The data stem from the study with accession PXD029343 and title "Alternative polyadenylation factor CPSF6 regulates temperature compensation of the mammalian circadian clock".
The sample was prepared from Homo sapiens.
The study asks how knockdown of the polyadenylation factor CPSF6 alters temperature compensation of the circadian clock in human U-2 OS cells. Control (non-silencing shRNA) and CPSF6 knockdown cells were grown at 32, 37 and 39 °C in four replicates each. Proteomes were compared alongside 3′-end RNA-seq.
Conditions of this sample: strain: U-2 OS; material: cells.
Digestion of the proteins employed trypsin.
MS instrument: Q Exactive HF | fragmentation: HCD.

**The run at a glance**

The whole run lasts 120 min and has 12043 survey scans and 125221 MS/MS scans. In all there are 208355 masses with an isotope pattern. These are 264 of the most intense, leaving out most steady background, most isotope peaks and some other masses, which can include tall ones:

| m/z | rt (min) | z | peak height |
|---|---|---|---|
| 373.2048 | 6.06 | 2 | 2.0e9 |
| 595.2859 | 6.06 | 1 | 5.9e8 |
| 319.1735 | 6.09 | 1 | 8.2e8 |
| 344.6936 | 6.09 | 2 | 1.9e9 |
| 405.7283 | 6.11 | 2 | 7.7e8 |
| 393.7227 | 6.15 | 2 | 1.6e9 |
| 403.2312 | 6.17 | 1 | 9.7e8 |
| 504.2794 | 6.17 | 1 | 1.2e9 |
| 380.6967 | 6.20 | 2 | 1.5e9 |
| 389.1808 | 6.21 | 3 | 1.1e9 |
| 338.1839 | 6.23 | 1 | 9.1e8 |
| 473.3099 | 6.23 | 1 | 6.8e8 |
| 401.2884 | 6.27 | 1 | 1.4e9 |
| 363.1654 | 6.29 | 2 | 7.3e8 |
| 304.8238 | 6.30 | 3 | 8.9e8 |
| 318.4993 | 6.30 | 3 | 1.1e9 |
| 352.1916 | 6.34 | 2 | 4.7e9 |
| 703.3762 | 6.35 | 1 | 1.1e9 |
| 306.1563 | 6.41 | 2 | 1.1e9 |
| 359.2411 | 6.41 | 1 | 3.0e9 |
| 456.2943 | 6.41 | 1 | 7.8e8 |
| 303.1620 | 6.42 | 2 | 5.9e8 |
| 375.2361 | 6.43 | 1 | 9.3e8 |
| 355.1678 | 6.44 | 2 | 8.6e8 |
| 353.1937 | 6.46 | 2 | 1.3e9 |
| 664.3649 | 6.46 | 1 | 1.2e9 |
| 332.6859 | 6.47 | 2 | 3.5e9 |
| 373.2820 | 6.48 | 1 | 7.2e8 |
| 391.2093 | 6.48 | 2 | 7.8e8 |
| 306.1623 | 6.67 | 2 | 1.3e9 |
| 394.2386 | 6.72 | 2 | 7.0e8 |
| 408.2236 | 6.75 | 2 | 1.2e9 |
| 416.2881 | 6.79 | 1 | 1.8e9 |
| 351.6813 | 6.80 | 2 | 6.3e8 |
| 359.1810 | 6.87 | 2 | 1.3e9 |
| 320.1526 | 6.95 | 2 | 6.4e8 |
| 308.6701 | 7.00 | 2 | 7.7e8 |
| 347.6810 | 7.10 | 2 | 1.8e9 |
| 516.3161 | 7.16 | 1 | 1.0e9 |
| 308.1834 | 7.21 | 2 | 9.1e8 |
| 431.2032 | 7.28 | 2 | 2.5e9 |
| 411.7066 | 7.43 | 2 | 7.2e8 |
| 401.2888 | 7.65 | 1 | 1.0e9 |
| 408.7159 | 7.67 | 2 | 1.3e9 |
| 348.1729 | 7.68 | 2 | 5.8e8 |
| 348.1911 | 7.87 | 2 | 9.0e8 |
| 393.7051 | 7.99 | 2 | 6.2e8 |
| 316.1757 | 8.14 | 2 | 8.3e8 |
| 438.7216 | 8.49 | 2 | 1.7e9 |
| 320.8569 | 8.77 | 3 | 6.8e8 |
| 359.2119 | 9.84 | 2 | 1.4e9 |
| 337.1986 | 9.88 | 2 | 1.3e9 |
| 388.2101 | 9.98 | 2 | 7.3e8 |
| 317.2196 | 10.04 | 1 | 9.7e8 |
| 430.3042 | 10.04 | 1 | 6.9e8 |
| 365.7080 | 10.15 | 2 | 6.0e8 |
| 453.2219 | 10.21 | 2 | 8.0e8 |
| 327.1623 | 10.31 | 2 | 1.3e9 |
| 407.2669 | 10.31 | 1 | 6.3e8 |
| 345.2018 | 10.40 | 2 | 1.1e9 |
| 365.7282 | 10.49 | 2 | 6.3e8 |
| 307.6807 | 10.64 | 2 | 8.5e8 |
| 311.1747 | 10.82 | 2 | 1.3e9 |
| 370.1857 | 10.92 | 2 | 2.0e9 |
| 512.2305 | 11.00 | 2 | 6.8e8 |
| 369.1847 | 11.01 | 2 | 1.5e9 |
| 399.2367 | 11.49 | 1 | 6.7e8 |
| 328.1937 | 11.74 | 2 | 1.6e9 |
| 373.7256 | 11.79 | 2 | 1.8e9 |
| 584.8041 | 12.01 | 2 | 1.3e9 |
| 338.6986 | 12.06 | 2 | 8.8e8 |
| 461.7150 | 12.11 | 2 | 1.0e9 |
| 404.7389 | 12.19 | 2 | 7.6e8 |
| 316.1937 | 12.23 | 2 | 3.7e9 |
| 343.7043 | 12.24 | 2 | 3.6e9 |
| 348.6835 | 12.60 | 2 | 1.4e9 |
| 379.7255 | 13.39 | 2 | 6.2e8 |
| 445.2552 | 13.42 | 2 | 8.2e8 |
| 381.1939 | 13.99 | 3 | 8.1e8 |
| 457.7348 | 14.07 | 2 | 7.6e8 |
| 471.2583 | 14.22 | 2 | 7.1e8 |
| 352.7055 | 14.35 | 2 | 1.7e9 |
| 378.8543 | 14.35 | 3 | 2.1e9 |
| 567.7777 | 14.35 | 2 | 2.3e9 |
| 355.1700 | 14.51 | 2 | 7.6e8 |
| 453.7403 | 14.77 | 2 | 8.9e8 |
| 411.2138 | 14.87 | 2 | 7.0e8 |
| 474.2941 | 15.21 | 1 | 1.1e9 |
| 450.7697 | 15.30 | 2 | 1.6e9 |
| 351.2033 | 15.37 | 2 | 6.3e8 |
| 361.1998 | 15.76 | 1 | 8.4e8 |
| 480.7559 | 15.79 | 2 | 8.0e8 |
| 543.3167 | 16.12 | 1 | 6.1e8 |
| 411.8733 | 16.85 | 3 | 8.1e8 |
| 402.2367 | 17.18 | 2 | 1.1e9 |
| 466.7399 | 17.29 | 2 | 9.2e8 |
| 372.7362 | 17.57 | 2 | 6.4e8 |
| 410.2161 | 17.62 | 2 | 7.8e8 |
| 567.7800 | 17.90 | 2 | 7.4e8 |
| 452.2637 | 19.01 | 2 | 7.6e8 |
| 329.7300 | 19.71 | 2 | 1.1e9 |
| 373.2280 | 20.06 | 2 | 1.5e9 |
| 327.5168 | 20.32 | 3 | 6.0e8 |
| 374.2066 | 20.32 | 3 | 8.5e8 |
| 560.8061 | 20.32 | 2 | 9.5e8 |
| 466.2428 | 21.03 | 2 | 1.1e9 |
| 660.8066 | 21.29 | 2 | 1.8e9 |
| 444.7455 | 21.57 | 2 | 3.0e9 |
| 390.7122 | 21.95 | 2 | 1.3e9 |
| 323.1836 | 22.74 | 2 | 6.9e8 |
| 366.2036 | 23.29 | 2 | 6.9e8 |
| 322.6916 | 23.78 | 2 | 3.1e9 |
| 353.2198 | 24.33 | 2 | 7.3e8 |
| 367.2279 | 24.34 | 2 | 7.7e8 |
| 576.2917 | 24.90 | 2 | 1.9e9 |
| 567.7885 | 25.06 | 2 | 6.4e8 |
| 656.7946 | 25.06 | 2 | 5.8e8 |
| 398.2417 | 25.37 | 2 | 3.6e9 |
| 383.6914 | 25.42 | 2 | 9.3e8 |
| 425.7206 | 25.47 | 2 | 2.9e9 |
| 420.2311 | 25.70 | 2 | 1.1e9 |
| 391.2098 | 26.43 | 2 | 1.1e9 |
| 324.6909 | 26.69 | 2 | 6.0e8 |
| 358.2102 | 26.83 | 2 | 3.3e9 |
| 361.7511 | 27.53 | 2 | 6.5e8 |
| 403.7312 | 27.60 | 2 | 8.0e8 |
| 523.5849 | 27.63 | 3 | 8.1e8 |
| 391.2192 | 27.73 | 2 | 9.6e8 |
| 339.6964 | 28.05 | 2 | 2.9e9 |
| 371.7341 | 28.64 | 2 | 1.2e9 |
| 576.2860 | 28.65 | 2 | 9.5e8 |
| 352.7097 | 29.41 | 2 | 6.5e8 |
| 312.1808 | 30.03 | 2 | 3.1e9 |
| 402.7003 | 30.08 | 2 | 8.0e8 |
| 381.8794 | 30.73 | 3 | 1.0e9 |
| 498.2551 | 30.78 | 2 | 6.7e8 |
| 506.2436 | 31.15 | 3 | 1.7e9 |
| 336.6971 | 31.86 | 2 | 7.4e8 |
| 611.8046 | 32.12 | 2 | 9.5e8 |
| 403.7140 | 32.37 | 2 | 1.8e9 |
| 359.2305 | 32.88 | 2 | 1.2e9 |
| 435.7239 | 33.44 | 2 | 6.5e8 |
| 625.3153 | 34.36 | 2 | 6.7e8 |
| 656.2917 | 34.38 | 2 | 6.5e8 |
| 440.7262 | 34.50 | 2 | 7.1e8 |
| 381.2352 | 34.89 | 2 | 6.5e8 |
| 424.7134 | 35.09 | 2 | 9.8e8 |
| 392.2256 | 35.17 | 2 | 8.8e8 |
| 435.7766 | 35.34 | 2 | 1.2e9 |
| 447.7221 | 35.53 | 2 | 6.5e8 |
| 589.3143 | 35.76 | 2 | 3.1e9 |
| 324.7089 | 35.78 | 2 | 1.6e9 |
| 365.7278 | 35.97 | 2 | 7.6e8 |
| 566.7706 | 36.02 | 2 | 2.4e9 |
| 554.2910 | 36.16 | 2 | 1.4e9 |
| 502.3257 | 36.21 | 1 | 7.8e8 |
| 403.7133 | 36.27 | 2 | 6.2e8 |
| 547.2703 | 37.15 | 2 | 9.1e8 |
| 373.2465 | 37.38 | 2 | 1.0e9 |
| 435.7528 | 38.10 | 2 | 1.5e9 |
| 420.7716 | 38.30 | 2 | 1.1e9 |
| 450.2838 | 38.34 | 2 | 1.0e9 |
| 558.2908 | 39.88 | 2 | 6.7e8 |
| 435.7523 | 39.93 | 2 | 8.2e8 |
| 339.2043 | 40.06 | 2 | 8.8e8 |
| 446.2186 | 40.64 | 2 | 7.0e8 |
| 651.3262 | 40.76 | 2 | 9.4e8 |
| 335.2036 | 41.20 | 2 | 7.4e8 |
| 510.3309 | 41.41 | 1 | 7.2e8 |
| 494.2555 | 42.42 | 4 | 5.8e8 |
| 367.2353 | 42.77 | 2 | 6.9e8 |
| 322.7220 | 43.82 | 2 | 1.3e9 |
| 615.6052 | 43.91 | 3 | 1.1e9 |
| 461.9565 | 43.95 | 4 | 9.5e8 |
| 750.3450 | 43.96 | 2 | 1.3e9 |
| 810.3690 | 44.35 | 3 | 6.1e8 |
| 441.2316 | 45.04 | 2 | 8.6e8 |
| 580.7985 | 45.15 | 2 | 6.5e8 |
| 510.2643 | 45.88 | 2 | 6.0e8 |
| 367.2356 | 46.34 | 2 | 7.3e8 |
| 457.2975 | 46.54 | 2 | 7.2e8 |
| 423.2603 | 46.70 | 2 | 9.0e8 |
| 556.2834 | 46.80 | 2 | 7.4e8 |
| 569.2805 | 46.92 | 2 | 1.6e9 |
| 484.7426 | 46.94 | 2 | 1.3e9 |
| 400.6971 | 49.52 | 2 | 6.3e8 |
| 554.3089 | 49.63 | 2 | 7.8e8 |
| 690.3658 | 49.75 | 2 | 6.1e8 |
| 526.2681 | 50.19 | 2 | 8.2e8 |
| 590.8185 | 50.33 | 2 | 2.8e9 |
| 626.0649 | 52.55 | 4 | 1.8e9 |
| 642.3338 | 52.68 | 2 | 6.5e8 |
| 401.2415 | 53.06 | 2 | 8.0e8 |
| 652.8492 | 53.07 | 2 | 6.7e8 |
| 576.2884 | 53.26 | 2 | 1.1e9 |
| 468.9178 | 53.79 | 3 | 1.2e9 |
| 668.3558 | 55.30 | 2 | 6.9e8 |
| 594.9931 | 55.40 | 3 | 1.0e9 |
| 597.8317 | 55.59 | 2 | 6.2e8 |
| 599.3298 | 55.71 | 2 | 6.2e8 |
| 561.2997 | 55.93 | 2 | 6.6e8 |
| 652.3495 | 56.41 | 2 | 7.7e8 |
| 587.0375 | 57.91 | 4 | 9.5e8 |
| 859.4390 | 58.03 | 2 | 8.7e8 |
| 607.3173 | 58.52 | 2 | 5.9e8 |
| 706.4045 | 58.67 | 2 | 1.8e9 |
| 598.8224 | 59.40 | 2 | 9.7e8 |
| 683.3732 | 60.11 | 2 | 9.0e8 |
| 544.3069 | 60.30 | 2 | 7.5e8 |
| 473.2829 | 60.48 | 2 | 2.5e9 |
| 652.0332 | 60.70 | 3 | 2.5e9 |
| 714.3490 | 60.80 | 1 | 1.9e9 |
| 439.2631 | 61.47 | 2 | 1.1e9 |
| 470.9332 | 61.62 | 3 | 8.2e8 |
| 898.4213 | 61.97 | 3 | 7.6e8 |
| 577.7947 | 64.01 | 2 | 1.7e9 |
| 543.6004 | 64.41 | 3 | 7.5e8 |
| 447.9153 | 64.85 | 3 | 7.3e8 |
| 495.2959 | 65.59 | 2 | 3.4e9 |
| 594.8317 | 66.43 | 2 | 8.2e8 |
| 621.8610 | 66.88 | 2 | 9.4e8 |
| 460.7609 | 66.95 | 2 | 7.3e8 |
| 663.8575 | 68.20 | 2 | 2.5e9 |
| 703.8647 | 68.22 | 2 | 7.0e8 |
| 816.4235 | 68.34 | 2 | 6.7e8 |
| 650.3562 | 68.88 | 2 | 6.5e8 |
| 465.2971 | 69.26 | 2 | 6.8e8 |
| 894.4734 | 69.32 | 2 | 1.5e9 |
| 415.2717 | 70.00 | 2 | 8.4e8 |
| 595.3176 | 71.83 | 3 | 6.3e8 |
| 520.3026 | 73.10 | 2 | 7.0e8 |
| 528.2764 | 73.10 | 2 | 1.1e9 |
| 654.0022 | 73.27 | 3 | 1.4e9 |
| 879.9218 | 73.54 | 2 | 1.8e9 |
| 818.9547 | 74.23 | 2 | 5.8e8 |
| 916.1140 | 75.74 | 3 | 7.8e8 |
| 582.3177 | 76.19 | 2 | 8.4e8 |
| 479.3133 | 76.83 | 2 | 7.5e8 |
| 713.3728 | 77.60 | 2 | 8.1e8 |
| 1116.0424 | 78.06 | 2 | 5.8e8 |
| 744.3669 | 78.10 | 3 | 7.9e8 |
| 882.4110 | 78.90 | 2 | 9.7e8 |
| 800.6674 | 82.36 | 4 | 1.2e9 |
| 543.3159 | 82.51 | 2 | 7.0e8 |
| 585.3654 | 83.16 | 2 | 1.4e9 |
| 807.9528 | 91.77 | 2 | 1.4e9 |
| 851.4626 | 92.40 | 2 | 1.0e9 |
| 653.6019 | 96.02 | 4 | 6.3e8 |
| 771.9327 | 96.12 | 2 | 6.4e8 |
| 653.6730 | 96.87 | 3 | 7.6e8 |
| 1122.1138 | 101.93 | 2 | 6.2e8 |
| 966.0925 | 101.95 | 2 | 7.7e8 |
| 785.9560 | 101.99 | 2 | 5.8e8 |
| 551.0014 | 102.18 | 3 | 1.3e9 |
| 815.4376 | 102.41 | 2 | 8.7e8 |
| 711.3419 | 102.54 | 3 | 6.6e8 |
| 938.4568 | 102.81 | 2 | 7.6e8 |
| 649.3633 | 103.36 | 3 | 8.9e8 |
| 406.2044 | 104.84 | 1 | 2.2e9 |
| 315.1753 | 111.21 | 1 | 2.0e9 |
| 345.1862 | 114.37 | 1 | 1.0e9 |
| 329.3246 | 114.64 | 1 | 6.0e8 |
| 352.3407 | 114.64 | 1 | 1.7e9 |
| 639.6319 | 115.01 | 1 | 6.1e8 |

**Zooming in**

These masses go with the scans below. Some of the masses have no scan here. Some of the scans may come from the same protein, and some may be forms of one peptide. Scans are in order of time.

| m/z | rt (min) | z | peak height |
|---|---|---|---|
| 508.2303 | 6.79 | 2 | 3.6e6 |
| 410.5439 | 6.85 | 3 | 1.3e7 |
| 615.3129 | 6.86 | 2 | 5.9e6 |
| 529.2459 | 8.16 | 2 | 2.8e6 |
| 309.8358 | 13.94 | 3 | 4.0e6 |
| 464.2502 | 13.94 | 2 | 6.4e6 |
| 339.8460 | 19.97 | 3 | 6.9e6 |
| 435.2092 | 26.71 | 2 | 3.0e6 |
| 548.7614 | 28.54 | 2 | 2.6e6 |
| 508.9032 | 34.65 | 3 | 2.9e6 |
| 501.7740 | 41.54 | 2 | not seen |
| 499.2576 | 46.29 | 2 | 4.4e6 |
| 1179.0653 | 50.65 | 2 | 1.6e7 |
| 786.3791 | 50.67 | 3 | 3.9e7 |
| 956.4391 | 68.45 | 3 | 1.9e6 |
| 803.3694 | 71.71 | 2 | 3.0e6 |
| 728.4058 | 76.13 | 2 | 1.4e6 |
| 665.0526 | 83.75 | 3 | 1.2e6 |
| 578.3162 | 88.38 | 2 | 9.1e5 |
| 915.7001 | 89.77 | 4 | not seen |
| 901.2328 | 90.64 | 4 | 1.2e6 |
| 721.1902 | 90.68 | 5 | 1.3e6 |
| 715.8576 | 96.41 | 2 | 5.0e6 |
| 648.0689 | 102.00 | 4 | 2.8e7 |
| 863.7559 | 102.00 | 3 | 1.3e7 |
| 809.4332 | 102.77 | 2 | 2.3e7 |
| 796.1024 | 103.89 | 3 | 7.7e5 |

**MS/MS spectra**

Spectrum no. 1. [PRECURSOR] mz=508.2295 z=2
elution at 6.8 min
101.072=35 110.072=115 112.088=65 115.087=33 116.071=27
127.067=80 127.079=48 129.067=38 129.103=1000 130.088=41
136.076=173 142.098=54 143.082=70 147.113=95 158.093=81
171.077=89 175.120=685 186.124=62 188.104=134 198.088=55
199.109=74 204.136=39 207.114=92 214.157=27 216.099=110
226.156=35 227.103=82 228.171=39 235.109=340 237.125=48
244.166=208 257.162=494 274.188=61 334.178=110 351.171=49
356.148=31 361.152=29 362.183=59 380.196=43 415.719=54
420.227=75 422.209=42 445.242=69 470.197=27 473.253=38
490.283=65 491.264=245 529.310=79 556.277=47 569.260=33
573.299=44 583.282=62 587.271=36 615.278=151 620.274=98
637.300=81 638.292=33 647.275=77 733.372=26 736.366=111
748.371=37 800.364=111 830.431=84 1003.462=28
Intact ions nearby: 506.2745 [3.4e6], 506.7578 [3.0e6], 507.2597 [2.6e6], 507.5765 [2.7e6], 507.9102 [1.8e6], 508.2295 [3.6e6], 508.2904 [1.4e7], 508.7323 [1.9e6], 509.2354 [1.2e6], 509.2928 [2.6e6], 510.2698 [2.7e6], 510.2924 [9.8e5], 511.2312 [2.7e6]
Best candidate: NTYQSAM[+15.9949]GK (confidence 0.99)
Ions assigned: y1-H2O (129.103) | immonium Y (136.076) | a2 (188.104) | y7 (800.364) | y7-CH4SO (736.366) | b2 (216.099) | y6-NH3 (620.274) | y1 (147.113) | y6 (637.300) | b6-H2O (647.275) | y5-CH4SO (445.242) | y2-H2O (186.124) | b2-H2O (198.088) | y3 (351.171) | y6-CH4SO (573.299) | y4 (422.209) | y1-NH3 (130.088) | y2 (204.136) | immonium Q (101.072) | b3-H2O (361.152)

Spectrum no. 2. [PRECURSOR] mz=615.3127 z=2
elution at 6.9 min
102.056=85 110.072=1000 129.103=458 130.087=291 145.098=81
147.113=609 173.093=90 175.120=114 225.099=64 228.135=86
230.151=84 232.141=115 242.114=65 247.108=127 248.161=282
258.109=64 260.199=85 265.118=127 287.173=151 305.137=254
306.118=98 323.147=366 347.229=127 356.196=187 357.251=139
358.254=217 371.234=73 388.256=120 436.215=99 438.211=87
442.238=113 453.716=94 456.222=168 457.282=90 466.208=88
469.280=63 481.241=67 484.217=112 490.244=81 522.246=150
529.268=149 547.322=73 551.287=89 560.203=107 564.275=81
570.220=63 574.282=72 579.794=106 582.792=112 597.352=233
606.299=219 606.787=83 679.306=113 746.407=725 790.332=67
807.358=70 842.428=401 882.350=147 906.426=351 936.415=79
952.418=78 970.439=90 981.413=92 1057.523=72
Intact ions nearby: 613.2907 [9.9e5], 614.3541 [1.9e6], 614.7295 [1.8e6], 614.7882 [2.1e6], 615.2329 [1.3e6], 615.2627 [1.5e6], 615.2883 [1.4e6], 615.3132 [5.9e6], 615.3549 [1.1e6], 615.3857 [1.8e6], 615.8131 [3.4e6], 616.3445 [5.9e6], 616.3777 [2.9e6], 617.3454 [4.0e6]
Best candidate: ATSSHPNSTSLK (confidence 0.99)
Ions assigned: immonium H (110.072) | y7 (746.407) | y1 (147.113) | y1-H2O (129.103) | y1-NH3 (130.087) | a5 (456.222) | y10^2+ (529.268) | y3 (347.229) | y8^2+ (442.238) | b5 (484.217) | y11^2+ (579.794) | b2 (173.093) | b5-H2O (466.208) | y2 (260.199) | a2 (145.098) | b10-H2O (952.418) | y10 (1057.523) | b3-H2O (242.114) | int. SH (225.099)
Apparently also in the isolation window: ANHPM[+15.9949]DAEVTK (2+), giving y2 (248.161) | b3 (323.147) | b8 (882.350) | y8 (906.426) | b9 (981.413)

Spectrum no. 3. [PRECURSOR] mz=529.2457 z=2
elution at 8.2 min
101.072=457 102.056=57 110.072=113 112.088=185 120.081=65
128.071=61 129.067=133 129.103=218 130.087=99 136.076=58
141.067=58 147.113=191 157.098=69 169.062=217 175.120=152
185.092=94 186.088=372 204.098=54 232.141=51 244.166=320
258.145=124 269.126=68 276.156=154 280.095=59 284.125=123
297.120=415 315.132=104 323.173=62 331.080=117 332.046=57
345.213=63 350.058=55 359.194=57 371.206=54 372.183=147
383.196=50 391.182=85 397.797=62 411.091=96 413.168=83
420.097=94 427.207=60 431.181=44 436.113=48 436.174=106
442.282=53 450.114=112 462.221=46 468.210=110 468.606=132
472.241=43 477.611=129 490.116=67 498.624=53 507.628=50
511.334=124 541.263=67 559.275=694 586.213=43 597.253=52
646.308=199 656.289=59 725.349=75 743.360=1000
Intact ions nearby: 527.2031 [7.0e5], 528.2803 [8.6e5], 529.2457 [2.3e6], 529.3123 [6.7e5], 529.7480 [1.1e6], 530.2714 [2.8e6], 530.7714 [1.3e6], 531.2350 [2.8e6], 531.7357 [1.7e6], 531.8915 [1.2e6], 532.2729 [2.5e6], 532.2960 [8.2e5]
Best candidate: EGQPSPADEK (confidence 0.99)
Ions assigned: y7 (743.360) | y5 (559.275) | immonium Q (101.072) | b3-H2O (297.120) | int. GQ (186.088) | y1-H2O (129.103) | b2-H2O (169.062) | y6 (646.308) | y1 (147.113) | y2 (276.156) | y7^2+ (372.183) | y2-H2O (258.145) | int. PAD (284.125) | int. PSPAD (468.210) | b3 (315.132) | y1-NH3 (130.087) | int. PS (185.092) | y3 (391.182) | int. PADE (413.168) | y7-H2O (725.349) | int. PS-CO (157.098) | y5-H2O (541.263) | y8-H2O^2+ (427.207) | a1 (102.056) | int. PSPADE (597.253) | y4 (462.221)

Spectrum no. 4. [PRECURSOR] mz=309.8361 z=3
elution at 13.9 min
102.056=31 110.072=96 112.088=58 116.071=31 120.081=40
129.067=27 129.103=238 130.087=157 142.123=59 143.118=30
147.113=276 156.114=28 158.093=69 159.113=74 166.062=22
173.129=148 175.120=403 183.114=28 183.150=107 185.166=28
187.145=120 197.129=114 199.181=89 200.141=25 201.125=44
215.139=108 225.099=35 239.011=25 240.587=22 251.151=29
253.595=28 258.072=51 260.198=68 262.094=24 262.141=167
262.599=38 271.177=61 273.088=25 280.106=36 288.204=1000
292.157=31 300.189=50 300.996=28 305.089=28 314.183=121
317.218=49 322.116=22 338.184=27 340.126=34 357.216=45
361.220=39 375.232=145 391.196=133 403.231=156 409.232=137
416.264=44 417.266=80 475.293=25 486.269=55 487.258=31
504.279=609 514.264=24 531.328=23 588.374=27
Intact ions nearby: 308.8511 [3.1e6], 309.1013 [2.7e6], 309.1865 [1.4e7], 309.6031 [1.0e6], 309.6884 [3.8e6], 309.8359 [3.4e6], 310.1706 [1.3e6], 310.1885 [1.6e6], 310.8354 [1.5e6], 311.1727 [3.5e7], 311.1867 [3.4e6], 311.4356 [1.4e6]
Best candidate: DSHITNLK (confidence 0.90)
Ions assigned: y1 (147.113) | y1-H2O (129.103) | y1-NH3 (130.087) | b7^2+ (391.196) | immonium H (110.072) | y2 (260.198) | y3-NH3 (357.216) | b3 (340.126) | y5 (588.374) | y4 (475.293) | b3-H2O (322.116)

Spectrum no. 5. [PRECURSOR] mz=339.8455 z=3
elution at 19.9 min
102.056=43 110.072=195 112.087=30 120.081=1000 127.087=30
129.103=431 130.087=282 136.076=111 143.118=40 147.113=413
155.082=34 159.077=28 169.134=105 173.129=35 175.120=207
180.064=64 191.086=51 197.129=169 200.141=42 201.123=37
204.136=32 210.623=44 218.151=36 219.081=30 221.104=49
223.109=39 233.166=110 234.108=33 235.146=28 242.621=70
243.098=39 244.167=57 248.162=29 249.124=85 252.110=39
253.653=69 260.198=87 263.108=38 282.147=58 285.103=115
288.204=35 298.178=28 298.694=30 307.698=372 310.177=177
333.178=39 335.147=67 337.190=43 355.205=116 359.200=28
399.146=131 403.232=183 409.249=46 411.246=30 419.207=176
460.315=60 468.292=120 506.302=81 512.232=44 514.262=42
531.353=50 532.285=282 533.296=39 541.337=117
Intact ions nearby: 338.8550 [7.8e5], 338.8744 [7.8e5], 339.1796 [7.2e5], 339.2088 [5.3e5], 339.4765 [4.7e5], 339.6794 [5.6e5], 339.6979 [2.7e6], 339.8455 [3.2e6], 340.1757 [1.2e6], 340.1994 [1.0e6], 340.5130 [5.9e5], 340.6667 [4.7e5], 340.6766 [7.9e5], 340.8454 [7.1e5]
Best candidate: M[+15.9949]HNIPVYK (confidence 0.99)
Ions assigned: y1-H2O (129.103) | y1 (147.113) | y1-NH3 (130.087) | immonium H (110.072) | y2 (310.177) | b3 (399.146) | b2 (285.103) | immonium Y (136.076) | y4 (506.302) | y4^2+ (253.653) | b3-CH4SO (335.147) | b2-CH4SO (221.104) | y3 (409.249) | b4 (512.232)

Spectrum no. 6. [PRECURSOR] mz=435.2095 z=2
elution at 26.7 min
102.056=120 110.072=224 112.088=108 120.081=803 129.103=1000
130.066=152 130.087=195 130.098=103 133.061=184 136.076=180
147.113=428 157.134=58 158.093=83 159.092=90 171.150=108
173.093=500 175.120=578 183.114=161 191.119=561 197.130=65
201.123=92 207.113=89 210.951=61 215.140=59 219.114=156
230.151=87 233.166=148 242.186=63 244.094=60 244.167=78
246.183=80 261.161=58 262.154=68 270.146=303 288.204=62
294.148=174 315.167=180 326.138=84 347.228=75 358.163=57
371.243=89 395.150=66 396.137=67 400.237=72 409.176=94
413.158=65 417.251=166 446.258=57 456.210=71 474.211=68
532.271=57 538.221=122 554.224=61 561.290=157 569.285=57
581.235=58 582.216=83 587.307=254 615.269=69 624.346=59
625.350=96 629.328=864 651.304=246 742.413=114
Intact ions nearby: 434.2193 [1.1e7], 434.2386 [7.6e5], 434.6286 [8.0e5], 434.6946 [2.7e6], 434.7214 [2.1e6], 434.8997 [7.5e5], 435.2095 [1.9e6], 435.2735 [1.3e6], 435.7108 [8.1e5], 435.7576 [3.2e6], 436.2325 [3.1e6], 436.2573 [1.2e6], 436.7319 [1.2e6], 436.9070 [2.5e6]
Best candidate: AFLEDM[+15.9949]K (confidence 0.99)
Ions assigned: y1-H2O (129.103) | immonium F (120.081) | a2 (191.119) | y1 (147.113) | y5-CH4SO (587.307) | y5 (651.304) | y1-NH3 (130.087) | y2 (294.148) | b2 (219.114) | y4 (538.221) | immonium E (102.056) | y3 (409.176) | y2-CH4SO (230.151) | int. LED (358.163)

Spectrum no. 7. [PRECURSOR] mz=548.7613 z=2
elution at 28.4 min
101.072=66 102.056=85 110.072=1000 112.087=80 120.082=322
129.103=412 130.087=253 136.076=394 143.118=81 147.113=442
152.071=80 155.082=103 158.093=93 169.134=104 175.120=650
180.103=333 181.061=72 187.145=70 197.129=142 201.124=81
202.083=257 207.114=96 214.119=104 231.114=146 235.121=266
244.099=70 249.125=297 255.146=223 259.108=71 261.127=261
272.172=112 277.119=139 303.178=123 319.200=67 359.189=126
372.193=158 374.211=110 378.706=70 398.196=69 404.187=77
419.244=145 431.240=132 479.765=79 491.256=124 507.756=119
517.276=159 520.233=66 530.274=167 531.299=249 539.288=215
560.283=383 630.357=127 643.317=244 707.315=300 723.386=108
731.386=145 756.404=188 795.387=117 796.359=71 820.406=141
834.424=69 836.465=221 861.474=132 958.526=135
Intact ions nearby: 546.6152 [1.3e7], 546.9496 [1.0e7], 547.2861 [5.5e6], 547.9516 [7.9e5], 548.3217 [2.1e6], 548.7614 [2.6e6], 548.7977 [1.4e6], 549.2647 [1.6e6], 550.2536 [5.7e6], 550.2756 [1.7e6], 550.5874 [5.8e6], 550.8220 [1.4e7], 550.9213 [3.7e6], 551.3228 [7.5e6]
Best candidate: EFLM[+15.9949]EQQR (confidence 0.99)
Ions assigned: y1 (175.120) | y4 (560.283) | immonium F (120.082) | y5 (707.315) | a2 (249.125) | y5-CH4SO (643.317) | y6-CH4SO (756.404) | b3-H2O (372.193) | y6 (820.406) | b2 (277.119) | y3 (431.240) | y2 (303.178) | y1-NH3 (158.093) | a1 (102.056) | immonium R-NH3 (112.087) | b2-H2O (259.108) | immonium Q (101.072)

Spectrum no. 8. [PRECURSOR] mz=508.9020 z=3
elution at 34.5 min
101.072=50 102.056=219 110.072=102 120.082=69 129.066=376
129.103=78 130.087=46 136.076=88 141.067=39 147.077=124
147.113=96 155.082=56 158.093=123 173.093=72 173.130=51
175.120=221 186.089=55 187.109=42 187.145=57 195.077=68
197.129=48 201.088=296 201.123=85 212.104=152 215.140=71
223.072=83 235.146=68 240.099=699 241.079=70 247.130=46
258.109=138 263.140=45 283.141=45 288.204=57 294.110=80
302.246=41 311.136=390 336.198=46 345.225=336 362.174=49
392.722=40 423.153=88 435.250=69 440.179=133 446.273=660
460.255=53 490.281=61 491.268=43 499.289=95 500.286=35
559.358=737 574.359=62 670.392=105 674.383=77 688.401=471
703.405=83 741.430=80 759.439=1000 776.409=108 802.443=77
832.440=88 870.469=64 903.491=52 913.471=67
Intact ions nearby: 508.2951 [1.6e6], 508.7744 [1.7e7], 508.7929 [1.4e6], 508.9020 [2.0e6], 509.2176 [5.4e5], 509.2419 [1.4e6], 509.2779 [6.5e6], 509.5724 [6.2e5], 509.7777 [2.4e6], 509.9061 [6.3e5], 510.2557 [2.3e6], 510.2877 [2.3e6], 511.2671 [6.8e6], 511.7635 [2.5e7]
Best candidate: M[+15.9949]TFSEHPYNNLR (confidence 0.90)
Ions assigned: y1 (175.120) | immonium E (102.056) | y1-NH3 (158.093) | y6 (776.409) | immonium H (110.072) | immonium Y (136.076) | immonium F (120.082) | y7 (913.471) | y2 (288.204)

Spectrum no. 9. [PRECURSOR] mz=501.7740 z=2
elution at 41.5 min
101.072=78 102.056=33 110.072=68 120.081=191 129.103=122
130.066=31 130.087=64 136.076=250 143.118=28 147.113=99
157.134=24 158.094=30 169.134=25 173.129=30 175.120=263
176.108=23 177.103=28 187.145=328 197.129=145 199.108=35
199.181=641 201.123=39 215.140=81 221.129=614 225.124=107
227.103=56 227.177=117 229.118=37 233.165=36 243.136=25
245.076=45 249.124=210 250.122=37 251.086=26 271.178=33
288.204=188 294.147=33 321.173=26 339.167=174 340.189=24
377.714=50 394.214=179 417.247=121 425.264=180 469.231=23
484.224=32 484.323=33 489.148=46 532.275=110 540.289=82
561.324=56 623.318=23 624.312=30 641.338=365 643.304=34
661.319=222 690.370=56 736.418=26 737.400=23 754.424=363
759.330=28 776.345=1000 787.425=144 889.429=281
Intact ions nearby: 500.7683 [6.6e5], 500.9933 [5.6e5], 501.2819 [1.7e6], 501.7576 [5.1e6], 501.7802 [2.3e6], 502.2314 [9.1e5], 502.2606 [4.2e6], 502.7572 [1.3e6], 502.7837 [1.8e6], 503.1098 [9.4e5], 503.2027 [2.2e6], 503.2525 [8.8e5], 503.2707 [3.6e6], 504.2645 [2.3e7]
Best candidate: TFITDHIR (confidence 0.99)
Ions assigned: a2 (221.129) | y5 (641.338) | y6 (754.424) | y1 (175.120) | b2 (249.124) | immonium F (120.081) | y2 (288.204) | y3 (425.264) | y4 (540.289) | immonium H (110.072) | y6^2+ (377.714) | y2-NH3 (271.178) | y1-NH3 (158.094) | y5-NH3 (624.312) | y6-H2O (736.418) | y5^2+ (321.173) | y6-NH3 (737.400)

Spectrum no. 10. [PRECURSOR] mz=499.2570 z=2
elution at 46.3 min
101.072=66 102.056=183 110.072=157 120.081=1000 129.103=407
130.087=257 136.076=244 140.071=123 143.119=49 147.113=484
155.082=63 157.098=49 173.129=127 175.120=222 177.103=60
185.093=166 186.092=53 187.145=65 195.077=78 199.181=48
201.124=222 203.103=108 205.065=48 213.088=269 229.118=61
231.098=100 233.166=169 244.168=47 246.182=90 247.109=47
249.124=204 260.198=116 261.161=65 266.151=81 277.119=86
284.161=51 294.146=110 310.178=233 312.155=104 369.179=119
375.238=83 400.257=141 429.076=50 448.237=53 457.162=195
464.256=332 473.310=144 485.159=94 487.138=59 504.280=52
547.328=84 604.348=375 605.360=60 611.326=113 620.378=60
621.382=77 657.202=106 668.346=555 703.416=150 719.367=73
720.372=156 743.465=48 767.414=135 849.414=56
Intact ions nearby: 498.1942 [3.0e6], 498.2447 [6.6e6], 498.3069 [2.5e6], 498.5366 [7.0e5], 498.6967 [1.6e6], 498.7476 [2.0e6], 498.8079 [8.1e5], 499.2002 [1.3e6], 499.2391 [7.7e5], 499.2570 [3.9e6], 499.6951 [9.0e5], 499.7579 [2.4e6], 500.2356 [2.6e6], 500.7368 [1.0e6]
Best candidate: ETVGFGM[+15.9949]LK (confidence 0.99)
Ions assigned: immonium F (120.081) | y6 (668.346) | y1 (147.113) | y1-H2O (129.103) | y6-CH4SO (604.348) | y4 (464.256) | b2-H2O (213.088) | y1-NH3 (130.087) | int. TV (201.124) | a1 (102.056) | y7-CH4SO (703.416) | y4-CH4SO (400.257) | y7 (767.414) | int. TV-CO (173.129) | b4-H2O (369.179) | y2 (260.198) | y5 (611.326) | a2 (203.103) | b3-H2O (312.155) | b2 (231.098) | y5-CH4SO (547.328) | int. VG (157.098) | int. GM[+15.9949] (205.065)

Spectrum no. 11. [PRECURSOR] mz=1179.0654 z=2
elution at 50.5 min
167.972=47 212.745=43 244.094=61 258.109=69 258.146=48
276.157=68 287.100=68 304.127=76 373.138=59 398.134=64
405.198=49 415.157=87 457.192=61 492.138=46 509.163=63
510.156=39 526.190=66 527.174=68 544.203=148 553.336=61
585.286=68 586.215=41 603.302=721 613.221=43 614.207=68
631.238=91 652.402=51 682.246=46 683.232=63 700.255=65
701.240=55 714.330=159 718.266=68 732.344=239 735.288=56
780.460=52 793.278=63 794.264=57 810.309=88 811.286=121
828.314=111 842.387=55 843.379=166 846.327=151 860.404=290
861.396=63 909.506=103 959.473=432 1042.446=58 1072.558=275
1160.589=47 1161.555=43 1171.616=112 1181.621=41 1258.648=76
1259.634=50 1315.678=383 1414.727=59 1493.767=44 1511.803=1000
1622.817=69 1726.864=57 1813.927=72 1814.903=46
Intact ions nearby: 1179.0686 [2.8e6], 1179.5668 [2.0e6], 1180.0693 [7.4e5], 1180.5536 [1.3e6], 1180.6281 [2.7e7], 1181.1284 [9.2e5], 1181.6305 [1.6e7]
Best candidate: GNDQESSQPVGSVIVQEPTEEK (confidence 0.99)
Ions assigned: y14 (1511.803) | y5 (603.302) | y8 (959.473) | y12 (1315.678) | y7 (860.404) | y9 (1072.558) | y6 (732.344) | y7-NH3 (843.379) | y6-H2O (714.330) | b8 (846.327) | b5 (544.203) | y10 (1171.616) | b8-H2O (828.314) | b6 (631.238) | b4 (415.157) | y11 (1258.648) | y17 (1813.927) | int. QE (258.109) | b5-NH3 (527.174) | b3 (287.100) | y5-H2O (585.286) | b7 (718.266) | b6-NH3 (614.207) | y2 (276.157) | b5-H2O (526.190) | b7-H2O (700.255) | b4-NH3 (398.134) | int. DQ (244.094) | int. PVGSVI (553.336) | int. EPTE (457.192) | int. DQE (373.138) | b10 (1042.446) | y7-H2O (842.387) | b7-NH3 (701.240) | y3 (405.198) | y2-H2O (258.146) | b6-H2O (613.221)

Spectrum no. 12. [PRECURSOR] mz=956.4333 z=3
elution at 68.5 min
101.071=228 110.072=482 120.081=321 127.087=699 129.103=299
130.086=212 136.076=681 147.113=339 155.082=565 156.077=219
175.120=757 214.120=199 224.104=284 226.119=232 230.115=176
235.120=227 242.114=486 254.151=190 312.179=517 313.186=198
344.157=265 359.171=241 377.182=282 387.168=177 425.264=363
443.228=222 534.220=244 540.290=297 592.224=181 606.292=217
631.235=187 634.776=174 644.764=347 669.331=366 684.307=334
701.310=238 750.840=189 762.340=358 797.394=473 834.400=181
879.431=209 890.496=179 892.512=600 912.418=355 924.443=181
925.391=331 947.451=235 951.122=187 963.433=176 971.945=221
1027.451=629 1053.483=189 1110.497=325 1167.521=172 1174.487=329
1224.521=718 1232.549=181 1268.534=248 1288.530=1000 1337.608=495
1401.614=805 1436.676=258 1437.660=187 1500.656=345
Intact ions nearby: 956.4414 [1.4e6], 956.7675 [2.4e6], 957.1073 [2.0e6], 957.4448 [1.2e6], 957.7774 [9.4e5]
Best candidate: GPSYEDLYTQNVVINM[+15.9949]DDQEDLHR (confidence 0.99)
Ions assigned: y10 (1288.530) | y11 (1401.614) | y1 (175.120) | y10-CH4SO (1224.521) | a2 (127.087) | immonium Y (136.076) | y8 (1027.451) | b2 (155.082) | y2 (312.179) | y11-CH4SO (1337.608) | b3 (242.114) | immonium H (110.072) | y6 (797.394) | y5 (669.331) | y3 (425.264) | b7 (762.340) | y7 (912.418) | y10^2+ (644.764) | y12 (1500.656) | b8 (925.391) | y9 (1174.487) | y4 (540.290) | b3-H2O (224.104) | int. TQN (344.157) | y12-CH4SO (1436.676) | b11 (1268.534) | b5 (534.220) | y11^2+ (701.310) | immonium Q (101.071) | int. TQNV (443.228) | y16^2+ (971.945) | a3 (214.120) | int. NVV (313.186) | y17^2+ (1053.483) | y12^2+ (750.840) | b6-H2O (631.235) | int. PSYED (592.224) | b4-H2O (387.168) | int. TQ (230.115) | y16-NH3^2+ (963.433) | y19^2+ (1167.521)

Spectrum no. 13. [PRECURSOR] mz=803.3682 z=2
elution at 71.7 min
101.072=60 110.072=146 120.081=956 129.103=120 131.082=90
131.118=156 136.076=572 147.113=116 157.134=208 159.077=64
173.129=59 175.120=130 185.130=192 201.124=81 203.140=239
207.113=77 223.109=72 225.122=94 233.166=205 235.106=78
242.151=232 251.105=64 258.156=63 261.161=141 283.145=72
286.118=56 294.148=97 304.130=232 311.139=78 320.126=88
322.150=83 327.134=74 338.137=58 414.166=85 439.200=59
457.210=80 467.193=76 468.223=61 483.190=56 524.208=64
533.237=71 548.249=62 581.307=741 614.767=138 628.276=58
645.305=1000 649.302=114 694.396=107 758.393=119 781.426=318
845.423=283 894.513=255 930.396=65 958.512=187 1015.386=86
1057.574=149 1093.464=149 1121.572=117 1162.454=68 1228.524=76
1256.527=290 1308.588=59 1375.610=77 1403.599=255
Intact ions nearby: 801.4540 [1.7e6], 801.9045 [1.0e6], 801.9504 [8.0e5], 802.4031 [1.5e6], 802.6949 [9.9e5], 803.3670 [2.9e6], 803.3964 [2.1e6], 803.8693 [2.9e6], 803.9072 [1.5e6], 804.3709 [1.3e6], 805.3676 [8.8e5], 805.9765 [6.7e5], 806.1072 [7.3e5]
Best candidate: LQEGYDHSYYFIA (confidence 0.80); else something unlisted (confidence 0.20)
Ions assigned: immonium F (120.081) | immonium Y (136.076) | b10 (1256.527) | b11 (1403.599) | y2 (203.140) | b2 (242.151) | y2-H2O (185.130) | b9 (1093.464) | immonium H (110.072) | b2-NH3 (225.122) | int. SYY (414.166) | a11 (1375.610) | b8 (930.396) | immonium Q (101.072)

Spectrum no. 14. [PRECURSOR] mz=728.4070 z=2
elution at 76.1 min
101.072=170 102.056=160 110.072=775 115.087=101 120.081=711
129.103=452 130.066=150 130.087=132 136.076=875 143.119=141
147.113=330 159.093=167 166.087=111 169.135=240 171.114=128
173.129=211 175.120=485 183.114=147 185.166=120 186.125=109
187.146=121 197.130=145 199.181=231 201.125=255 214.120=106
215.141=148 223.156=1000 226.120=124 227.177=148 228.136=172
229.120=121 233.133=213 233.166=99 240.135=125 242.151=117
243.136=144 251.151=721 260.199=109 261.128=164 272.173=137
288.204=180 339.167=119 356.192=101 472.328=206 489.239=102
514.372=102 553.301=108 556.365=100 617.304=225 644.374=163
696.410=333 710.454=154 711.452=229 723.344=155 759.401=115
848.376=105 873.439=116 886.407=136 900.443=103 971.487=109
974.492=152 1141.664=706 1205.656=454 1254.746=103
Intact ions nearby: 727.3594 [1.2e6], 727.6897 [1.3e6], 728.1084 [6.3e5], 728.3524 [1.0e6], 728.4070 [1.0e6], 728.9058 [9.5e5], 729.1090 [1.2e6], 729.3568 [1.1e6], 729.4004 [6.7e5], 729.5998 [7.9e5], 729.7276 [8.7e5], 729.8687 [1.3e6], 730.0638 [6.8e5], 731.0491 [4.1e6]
Best candidate: HIGTSAIM[+15.9949]DLLLR (confidence 0.55); else HIGTSALM[+15.9949]DLLLR (confidence 0.30)
The sequence fits with Ile and with Leu.
Ions assigned, taking the likeliest candidate: a2 (223.156) | immonium H (110.072) | b2 (251.151) | y11-CH4SO (1141.664) | y1 (175.120) | y11 (1205.656) | parent-CH4SO^2+ (696.410) | y2 (288.204) | y12-CH4SO (1254.746) | int. IM[+15.9949]DL (489.239) | y4 (514.372)

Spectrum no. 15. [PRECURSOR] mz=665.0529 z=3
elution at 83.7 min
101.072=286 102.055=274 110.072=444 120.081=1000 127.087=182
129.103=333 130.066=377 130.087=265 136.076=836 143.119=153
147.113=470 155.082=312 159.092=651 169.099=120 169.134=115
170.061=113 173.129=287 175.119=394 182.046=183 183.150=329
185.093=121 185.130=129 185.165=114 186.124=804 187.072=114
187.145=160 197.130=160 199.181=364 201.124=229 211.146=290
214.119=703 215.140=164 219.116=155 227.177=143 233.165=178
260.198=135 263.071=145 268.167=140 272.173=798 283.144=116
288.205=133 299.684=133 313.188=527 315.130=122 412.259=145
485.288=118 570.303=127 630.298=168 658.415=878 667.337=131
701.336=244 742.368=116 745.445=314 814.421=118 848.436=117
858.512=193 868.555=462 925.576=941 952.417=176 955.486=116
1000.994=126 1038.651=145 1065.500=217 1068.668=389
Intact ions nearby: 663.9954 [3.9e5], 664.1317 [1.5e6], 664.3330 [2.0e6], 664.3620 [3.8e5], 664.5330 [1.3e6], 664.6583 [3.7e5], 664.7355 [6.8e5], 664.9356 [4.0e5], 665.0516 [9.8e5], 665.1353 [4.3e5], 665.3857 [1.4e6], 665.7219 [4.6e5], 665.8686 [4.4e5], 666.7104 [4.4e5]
Best candidate: NVVVTQADQIGPLPSTLIK (confidence 0.99)
Ions assigned: y9 (925.576) | y6 (658.415) | a2 (186.124) | b2 (214.119) | b3 (313.188) | y1 (147.113) | y8 (868.555) | y1-H2O (129.103) | immonium Q (101.072) | y1-NH3 (130.087) | y3^2+ (187.145) | y10 (1038.651) | b4 (412.259) | int. IGP (268.167) | y2 (260.198) | int. QAD (315.130) | b9 (955.486)

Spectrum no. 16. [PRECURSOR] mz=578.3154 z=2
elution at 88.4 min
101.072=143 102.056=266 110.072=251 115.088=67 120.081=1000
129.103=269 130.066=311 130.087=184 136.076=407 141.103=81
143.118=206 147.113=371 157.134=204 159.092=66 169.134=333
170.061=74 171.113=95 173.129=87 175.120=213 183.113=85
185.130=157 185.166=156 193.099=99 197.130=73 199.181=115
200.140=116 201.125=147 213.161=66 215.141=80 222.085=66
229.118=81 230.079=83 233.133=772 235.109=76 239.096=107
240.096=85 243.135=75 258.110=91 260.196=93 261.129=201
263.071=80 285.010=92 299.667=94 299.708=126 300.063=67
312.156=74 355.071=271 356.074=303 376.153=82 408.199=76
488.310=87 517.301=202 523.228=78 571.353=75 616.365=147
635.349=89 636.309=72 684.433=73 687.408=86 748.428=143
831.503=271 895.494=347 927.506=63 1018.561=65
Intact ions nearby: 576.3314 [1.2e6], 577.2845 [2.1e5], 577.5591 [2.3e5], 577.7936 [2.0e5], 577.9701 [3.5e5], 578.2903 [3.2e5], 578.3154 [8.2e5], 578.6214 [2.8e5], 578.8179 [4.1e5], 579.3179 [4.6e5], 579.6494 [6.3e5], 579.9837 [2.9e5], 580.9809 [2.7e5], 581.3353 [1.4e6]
Best candidate: M[+15.9949]IFLM[+15.9949]DLLK (confidence 0.99)
Ions assigned: immonium F (120.081) | a2 (233.133) | y1 (147.113) | y7 (895.494) | y7-CH4SO (831.503) | y1-H2O (129.103) | b2 (261.129) | y1-NH3 (130.087) | y6 (748.428) | y2 (260.196) | y5 (635.349) | y4 (488.310) | int. LM[+15.9949]D (376.153) | int. FLM[+15.9949]D (523.228) | b3 (408.199) | b2-CH4SO (197.130) | y6-CH4SO (684.433)

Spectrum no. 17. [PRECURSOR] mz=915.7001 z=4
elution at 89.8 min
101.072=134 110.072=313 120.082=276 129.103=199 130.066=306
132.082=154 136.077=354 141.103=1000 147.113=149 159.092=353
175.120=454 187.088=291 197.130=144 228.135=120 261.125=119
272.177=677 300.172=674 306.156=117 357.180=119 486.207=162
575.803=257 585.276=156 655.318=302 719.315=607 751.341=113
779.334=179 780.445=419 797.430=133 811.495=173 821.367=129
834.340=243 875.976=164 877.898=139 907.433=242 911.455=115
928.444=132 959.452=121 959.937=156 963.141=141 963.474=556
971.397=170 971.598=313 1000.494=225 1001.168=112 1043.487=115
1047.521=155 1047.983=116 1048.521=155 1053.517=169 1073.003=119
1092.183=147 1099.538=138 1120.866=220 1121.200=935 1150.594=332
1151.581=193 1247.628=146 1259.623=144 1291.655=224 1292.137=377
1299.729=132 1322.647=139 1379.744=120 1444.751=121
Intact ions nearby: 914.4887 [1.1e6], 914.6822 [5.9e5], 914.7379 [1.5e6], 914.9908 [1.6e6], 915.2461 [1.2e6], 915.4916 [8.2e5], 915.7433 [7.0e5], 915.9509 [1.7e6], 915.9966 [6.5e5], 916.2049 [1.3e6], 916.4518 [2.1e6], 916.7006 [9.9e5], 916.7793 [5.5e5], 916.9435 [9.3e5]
Best candidate: LWSEEQPAHPLQVGAVYLGEEELLHDPM[+15.9949]GQDR (confidence 0.90)
Ions assigned: a2 (272.177) | b2 (300.172) | y6 (719.315) | y1 (175.120) | immonium Y (136.077) | immonium W (159.092) | immonium H (110.072) | y6-CH4SO (655.318) | y7 (834.340) | y23^2+ (1291.655) | y30^3+ (1120.866) | y8 (971.397) | y8^2+ (486.207) | y26^3+ (963.141) | y15^2+ (877.898) | immonium Q (101.072) | y14^2+ (821.367) | y16^2+ (959.452) | int. VGA (228.135) | y19^2+ (1073.003) | int. PAH (306.156)

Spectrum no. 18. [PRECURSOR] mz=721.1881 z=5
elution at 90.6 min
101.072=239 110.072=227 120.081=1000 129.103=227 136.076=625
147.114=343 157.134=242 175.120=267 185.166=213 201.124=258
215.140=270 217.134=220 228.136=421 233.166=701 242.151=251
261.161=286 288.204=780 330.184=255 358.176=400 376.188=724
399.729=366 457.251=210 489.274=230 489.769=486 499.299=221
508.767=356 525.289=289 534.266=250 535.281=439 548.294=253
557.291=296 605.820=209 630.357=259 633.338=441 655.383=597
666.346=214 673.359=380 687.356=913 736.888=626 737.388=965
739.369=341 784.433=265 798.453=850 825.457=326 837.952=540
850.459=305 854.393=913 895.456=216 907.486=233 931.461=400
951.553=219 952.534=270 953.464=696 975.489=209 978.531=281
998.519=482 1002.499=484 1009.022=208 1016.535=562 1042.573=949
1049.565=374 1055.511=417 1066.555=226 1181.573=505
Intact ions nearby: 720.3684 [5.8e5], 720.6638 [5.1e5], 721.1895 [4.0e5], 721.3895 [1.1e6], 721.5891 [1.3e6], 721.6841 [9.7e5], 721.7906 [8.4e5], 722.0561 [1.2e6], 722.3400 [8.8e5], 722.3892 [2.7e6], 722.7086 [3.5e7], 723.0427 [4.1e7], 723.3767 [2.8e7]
Best candidate: LTGHLHAQGTPPYVINLDPAVHEVPFPANIDIR (confidence 0.99)
Ions assigned: immonium F (120.081) | b14^2+ isotope (737.388) | y9 (1042.573) | b13^2+ (687.356) | y7 (798.453) | y2 (288.204) | b14^2+ (736.888) | immonium Y (136.076) | b10 (1016.535) | y15^2+ (837.952) | b10-H2O (998.519) | int. PAVHEV (633.338) | int. IN (228.136) | int. PPY (358.176) | y7^2+ (399.729) | b10^2+ (508.767) | b16^2+ (850.459) | b11^2+ (557.291) | b2 (215.140) | y1 (175.120) | b15-H2O^2+ (784.433) | y5 (630.357) | b6^2+ (330.184) | b11-H2O^2+ (548.294) | int. PAVHE (534.266) | immonium Q (101.072) | immonium H (110.072) | y16^2+ (895.456) | b12^2+ (605.820) | y18^2+ (1009.022)
Apparently also in the isolation window: LFDLVDGFAESTK (2+), giving y1 (147.114) | b2 (261.161) | b3 (376.188) | b4 (489.274) | y7 (739.369) | y8 (854.393) | y9 (953.464) | y11 (1181.573)

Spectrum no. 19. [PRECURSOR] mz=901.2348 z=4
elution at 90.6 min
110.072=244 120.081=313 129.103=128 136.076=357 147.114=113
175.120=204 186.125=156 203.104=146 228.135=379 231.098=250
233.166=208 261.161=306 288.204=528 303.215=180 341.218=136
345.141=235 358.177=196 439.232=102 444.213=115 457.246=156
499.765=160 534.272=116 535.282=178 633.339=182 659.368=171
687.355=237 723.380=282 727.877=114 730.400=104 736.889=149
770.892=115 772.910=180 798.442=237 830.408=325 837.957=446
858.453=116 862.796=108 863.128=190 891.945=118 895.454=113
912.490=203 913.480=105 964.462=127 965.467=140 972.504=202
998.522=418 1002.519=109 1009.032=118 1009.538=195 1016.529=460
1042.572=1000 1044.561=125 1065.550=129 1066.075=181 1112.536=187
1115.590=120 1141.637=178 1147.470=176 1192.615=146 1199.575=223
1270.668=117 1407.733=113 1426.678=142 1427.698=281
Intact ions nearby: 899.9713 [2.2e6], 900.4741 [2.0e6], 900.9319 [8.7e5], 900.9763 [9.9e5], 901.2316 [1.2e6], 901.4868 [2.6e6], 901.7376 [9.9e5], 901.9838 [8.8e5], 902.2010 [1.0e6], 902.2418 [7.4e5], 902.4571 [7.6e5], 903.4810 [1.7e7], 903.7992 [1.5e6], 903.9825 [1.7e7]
The same neutral mass as scan 18, in a different charge state and at about the same time. Shared peaks include scan 18's b14^2+, y1, y2, y7, y9, y15^2+, y16^2+ and y18^2+.
Best candidate: LTGHLHAQGTPPYVINLDPAVHEVPFPANIDIR (confidence 0.99)
Ions assigned: y9 (1042.572) | y2 (288.204) | b10 (1016.529) | y15^2+ (837.957) | b10-H2O (998.522) | int. IN (228.135) | immonium Y (136.076) | immonium F (120.081) | immonium H (110.072) | b13^2+ (687.355) | y7 (798.442) | y1 (175.120) | int. PPY (358.177) | y18^2+ isotope (1009.538) | y23^3+ isotope (863.128) | int. PAVHEV (633.339) | y10 (1141.637) | b6 (659.368) | b10-H2O^2+ (499.765) | int. PPYV (457.246) | b14^2+ (736.889) | b12-H2O (1192.615) | int. INL (341.218) | y19^2+ (1065.550) | y18^2+ (1009.032) | y11 (1270.668) | b8 (858.453) | int. PAVHE (534.272) | b14-H2O^2+ (727.877) | y16^2+ (895.454) | y12 (1407.733) | y23^3+ (862.796) | b7 (730.400)

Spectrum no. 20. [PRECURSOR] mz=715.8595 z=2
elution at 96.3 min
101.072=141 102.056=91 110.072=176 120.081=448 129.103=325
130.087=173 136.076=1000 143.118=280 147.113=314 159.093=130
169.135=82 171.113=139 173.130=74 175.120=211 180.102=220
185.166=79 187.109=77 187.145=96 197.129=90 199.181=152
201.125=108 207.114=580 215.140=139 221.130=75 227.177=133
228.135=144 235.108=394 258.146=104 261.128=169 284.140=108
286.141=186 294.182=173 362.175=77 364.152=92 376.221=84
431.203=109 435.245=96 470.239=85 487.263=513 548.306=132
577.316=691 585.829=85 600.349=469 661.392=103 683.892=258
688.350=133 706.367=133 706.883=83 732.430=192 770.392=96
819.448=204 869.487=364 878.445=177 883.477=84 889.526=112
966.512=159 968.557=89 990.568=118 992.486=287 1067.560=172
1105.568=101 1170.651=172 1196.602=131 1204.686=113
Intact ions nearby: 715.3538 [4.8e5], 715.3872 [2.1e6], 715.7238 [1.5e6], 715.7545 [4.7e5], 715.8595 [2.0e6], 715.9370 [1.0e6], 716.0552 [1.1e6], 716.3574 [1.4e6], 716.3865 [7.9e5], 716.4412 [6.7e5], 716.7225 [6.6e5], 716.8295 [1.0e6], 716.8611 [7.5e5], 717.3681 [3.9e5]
Best candidate: YAETFLEPWFK (confidence 0.99)
Ions assigned: immonium Y (136.076) | y4 (577.316) | a2 (207.114) | immonium F (120.081) | b2 (235.108) | y1-H2O (129.103) | y1 (147.113) | y6 (819.448) | y1-NH3 (130.087) | y2 (294.182) | y8 (1067.560) | y7 (966.512) | y5-H2O (688.350) | y9 (1196.602) | immonium W (159.093) | b3 (364.152) | immonium E (102.056)
Apparently also in the isolation window: GIDVQQVSLVINYDLPTNR (3+), giving b2 (171.113) | y1 (175.120) | b3 (286.141) | y4 (487.263) | y5 (600.349) | y7 (878.445) | y8 (992.486) | y9 (1105.568)

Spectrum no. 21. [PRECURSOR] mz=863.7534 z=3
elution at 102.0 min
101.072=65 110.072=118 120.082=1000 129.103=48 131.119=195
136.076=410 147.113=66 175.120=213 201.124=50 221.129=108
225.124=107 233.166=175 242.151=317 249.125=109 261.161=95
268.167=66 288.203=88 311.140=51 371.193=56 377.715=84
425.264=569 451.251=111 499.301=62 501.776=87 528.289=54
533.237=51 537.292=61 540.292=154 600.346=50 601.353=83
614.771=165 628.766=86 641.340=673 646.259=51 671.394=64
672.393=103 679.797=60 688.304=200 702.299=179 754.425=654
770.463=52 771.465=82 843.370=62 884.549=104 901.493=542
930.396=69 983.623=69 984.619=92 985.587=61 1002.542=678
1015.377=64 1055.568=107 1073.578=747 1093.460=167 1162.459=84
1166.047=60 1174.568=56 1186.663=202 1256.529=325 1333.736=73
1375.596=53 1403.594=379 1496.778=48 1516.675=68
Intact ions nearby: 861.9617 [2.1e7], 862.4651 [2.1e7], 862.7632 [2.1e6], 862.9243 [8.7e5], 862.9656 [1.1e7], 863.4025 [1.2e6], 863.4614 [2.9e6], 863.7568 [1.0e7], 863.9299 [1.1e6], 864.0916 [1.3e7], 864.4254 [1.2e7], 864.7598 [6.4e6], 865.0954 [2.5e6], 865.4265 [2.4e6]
Compared with scan 9, this peptide measures about 1586.70 Da heavier. Recurring here: scan 9's y1, y2, y3, y4, y5, y6 and y6^2+.
Best candidate: LQEGYDHSYYFIATFITDHIR (confidence 0.99)
Ions assigned: immonium F (120.082) | y9 (1073.578) | y8 (1002.542) | y5 (641.340) | y6 (754.425) | y3 (425.264) | y7 (901.493) | immonium Y (136.076) | b11 (1403.594) | b10 (1256.529) | b2 (242.151) | y1 (175.120) | y10 (1186.663) | b6-H2O (688.304) | b11^2+ (702.299) | int. FI-CO (233.166) | b9 (1093.460) | y4 (540.292) | immonium H (110.072) | y7^2+ (451.251) | int. TF (249.125) | int. TF-CO (221.129) | b2-NH3 (225.124) | y9-H2O (1055.568) | int. FI (261.161) | y2 (288.203) | y8^2+ (501.776) | b10^2+ (628.766) | y6^2+ (377.715) | y11 (1333.736) | b8 (930.396) | b12 (1516.675) | immonium Q (101.072) | b7 (843.370) | y9^2+ (537.292) | y19-NH3^2+ (1166.047) | b3 (371.193) | y19^2+ (1174.568) | y9-H2O^2+ (528.289) | a11 (1375.596) | int. YF (311.140)

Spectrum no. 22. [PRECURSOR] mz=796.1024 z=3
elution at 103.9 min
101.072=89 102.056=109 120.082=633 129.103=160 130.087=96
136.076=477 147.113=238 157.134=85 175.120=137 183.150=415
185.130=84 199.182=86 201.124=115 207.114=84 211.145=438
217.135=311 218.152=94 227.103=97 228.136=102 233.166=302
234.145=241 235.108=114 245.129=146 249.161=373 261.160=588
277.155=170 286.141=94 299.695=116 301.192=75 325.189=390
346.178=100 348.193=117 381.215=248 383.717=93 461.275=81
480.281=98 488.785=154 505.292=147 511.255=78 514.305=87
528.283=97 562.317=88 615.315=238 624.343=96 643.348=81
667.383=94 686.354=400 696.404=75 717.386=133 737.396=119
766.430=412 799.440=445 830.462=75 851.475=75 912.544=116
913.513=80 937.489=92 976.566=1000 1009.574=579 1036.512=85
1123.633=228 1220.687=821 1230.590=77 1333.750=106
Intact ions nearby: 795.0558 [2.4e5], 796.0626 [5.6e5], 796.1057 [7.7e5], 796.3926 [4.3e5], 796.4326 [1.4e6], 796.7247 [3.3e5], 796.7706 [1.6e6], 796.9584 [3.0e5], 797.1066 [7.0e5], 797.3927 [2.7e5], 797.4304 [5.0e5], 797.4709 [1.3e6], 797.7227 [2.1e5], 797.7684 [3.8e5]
Best candidate: LYSFLLNDSPLNPLLASFFSK (confidence 0.99)
Ions assigned: immonium F (120.082) | int. FL (261.160) | y9 (1009.574) | immonium Y (136.076) | y7 (799.440) | int. PL (211.145) | int. PL-CO (183.150) | y6 (686.354) | int. PLN (325.189) | a2 (249.161) | int. FL-CO (233.166) | y3 (381.215) | y2 (234.145) | y1 (147.113) | y5 (615.315) | y10 (1123.633) | b2 (277.155) | y1-H2O (129.103) | y9^2+ (505.292) | int. SFL (348.193) | int. SF (235.108) | y12 (1333.750) | int. LN (228.136) | b3-H2O (346.178) | y4 (528.283) | b5 (624.343) | y1-NH3 (130.087) | y12^2+ (667.383) | y10^2+ (562.317) | int. LA-CO (157.134) | b9-NH3 (1036.512) | int. SF-CO (207.114) | int. LA (185.130) | int. SFLL (461.275) | b4 (511.255) | b7 (851.475)

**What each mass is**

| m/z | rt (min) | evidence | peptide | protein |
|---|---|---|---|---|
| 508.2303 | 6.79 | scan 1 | NTYQSAM[+15.9949]GK | POLR2B |
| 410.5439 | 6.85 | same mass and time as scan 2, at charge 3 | ATSSHPNSTSLK | TRIM25 |
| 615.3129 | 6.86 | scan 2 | ATSSHPNSTSLK | TRIM25 |
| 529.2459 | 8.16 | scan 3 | EGQPSPADEK | VPS4B |
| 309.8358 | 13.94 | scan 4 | DSHITNLK | CORO7 |
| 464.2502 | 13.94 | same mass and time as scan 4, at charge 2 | DSHITNLK | CORO7 |
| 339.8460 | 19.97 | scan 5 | M[+15.9949]HNIPVYK | MRPL49 |
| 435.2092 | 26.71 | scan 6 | AFLEDM[+15.9949]K | THUMPD1 |
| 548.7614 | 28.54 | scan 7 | EFLM[+15.9949]EQQR | ERCC6L |
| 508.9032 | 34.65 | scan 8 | M[+15.9949]TFSEHPYNNLR | CDK11B (or a close relative) |
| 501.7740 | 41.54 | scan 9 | TFITDHIR | ESD |
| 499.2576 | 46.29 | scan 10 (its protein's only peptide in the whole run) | ETVGFGM[+15.9949]LK | LAMTOR2 (rests on one peptide) |
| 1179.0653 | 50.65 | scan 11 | GNDQESSQPVGSVIVQEPTEEK | PAGE2 (or a close relative) |
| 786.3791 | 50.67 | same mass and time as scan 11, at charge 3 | GNDQESSQPVGSVIVQEPTEEK | PAGE2 (or a close relative) |
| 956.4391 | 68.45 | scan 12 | GPSYEDLYTQNVVINM[+15.9949]DDQEDLHR | GTF2E1 |
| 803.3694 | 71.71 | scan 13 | LQEGYDHSYYFIA (uncertain) | ESD, if the peptide is right |
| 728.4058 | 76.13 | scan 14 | HIGTSAIM[+15.9949]DLLLR (I or L uncertain) | PPP6R3 (or a close relative) |
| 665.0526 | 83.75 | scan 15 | NVVVTQADQIGPLPSTLIK | TXNDC15 |
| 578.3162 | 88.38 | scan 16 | M[+15.9949]IFLM[+15.9949]DLLK | ERCC6L |
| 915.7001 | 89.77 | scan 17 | LWSEEQPAHPLQVGAVYLGEEELLHDPM[+15.9949]GQDR | TXNDC15 |
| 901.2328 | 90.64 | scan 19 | LTGHLHAQGTPPYVINLDPAVHEVPFPANIDIR | GPN1 |
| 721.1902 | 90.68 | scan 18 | LTGHLHAQGTPPYVINLDPAVHEVPFPANIDIR | GPN1 |
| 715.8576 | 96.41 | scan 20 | YAETFLEPWFK | THUMPD1 |
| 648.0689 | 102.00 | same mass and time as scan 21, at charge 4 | LQEGYDHSYYFIATFITDHIR | ESD |
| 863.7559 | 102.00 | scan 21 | LQEGYDHSYYFIATFITDHIR | ESD |
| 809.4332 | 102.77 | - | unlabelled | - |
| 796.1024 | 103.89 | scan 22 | LYSFLLNDSPLNPLLASFFSK | PPP6R3 |

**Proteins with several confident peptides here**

- Scans 6 and 20: 2 peptides of THUMP domain-containing protein 1 (THUMPD1, Q9NXG2). These scans cover residues 171-177 and 179-189 of its 353 residues.
- Scans 7 and 16: 2 peptides of DNA excision repair protein ERCC-6-like (ERCC6L, Q2NKX8). These scans cover residues 462-470 and 716-723 of its 1250 residues.
- Scans 9 and 21: 2 peptides of S-formylglutathione hydrolase (ESD, P10768). These scans cover residues 254-274 of its 282 residues. Scan 13 may belong here too.
- Scans 14 and 22: 2 peptides of Serine/threonine-protein phosphatase 6 regulatory subunit 3 (PPP6R3, Q5H9R7). These scans cover residues 106-126 and 156-168 of its 873 residues. 1 of the peptides could also come from a close relative.
- Scans 15 and 17: 2 peptides of Thioredoxin domain-containing protein 15 (TXNDC15, Q96J42). These scans cover residues 42-73 and 302-320 of its 360 residues.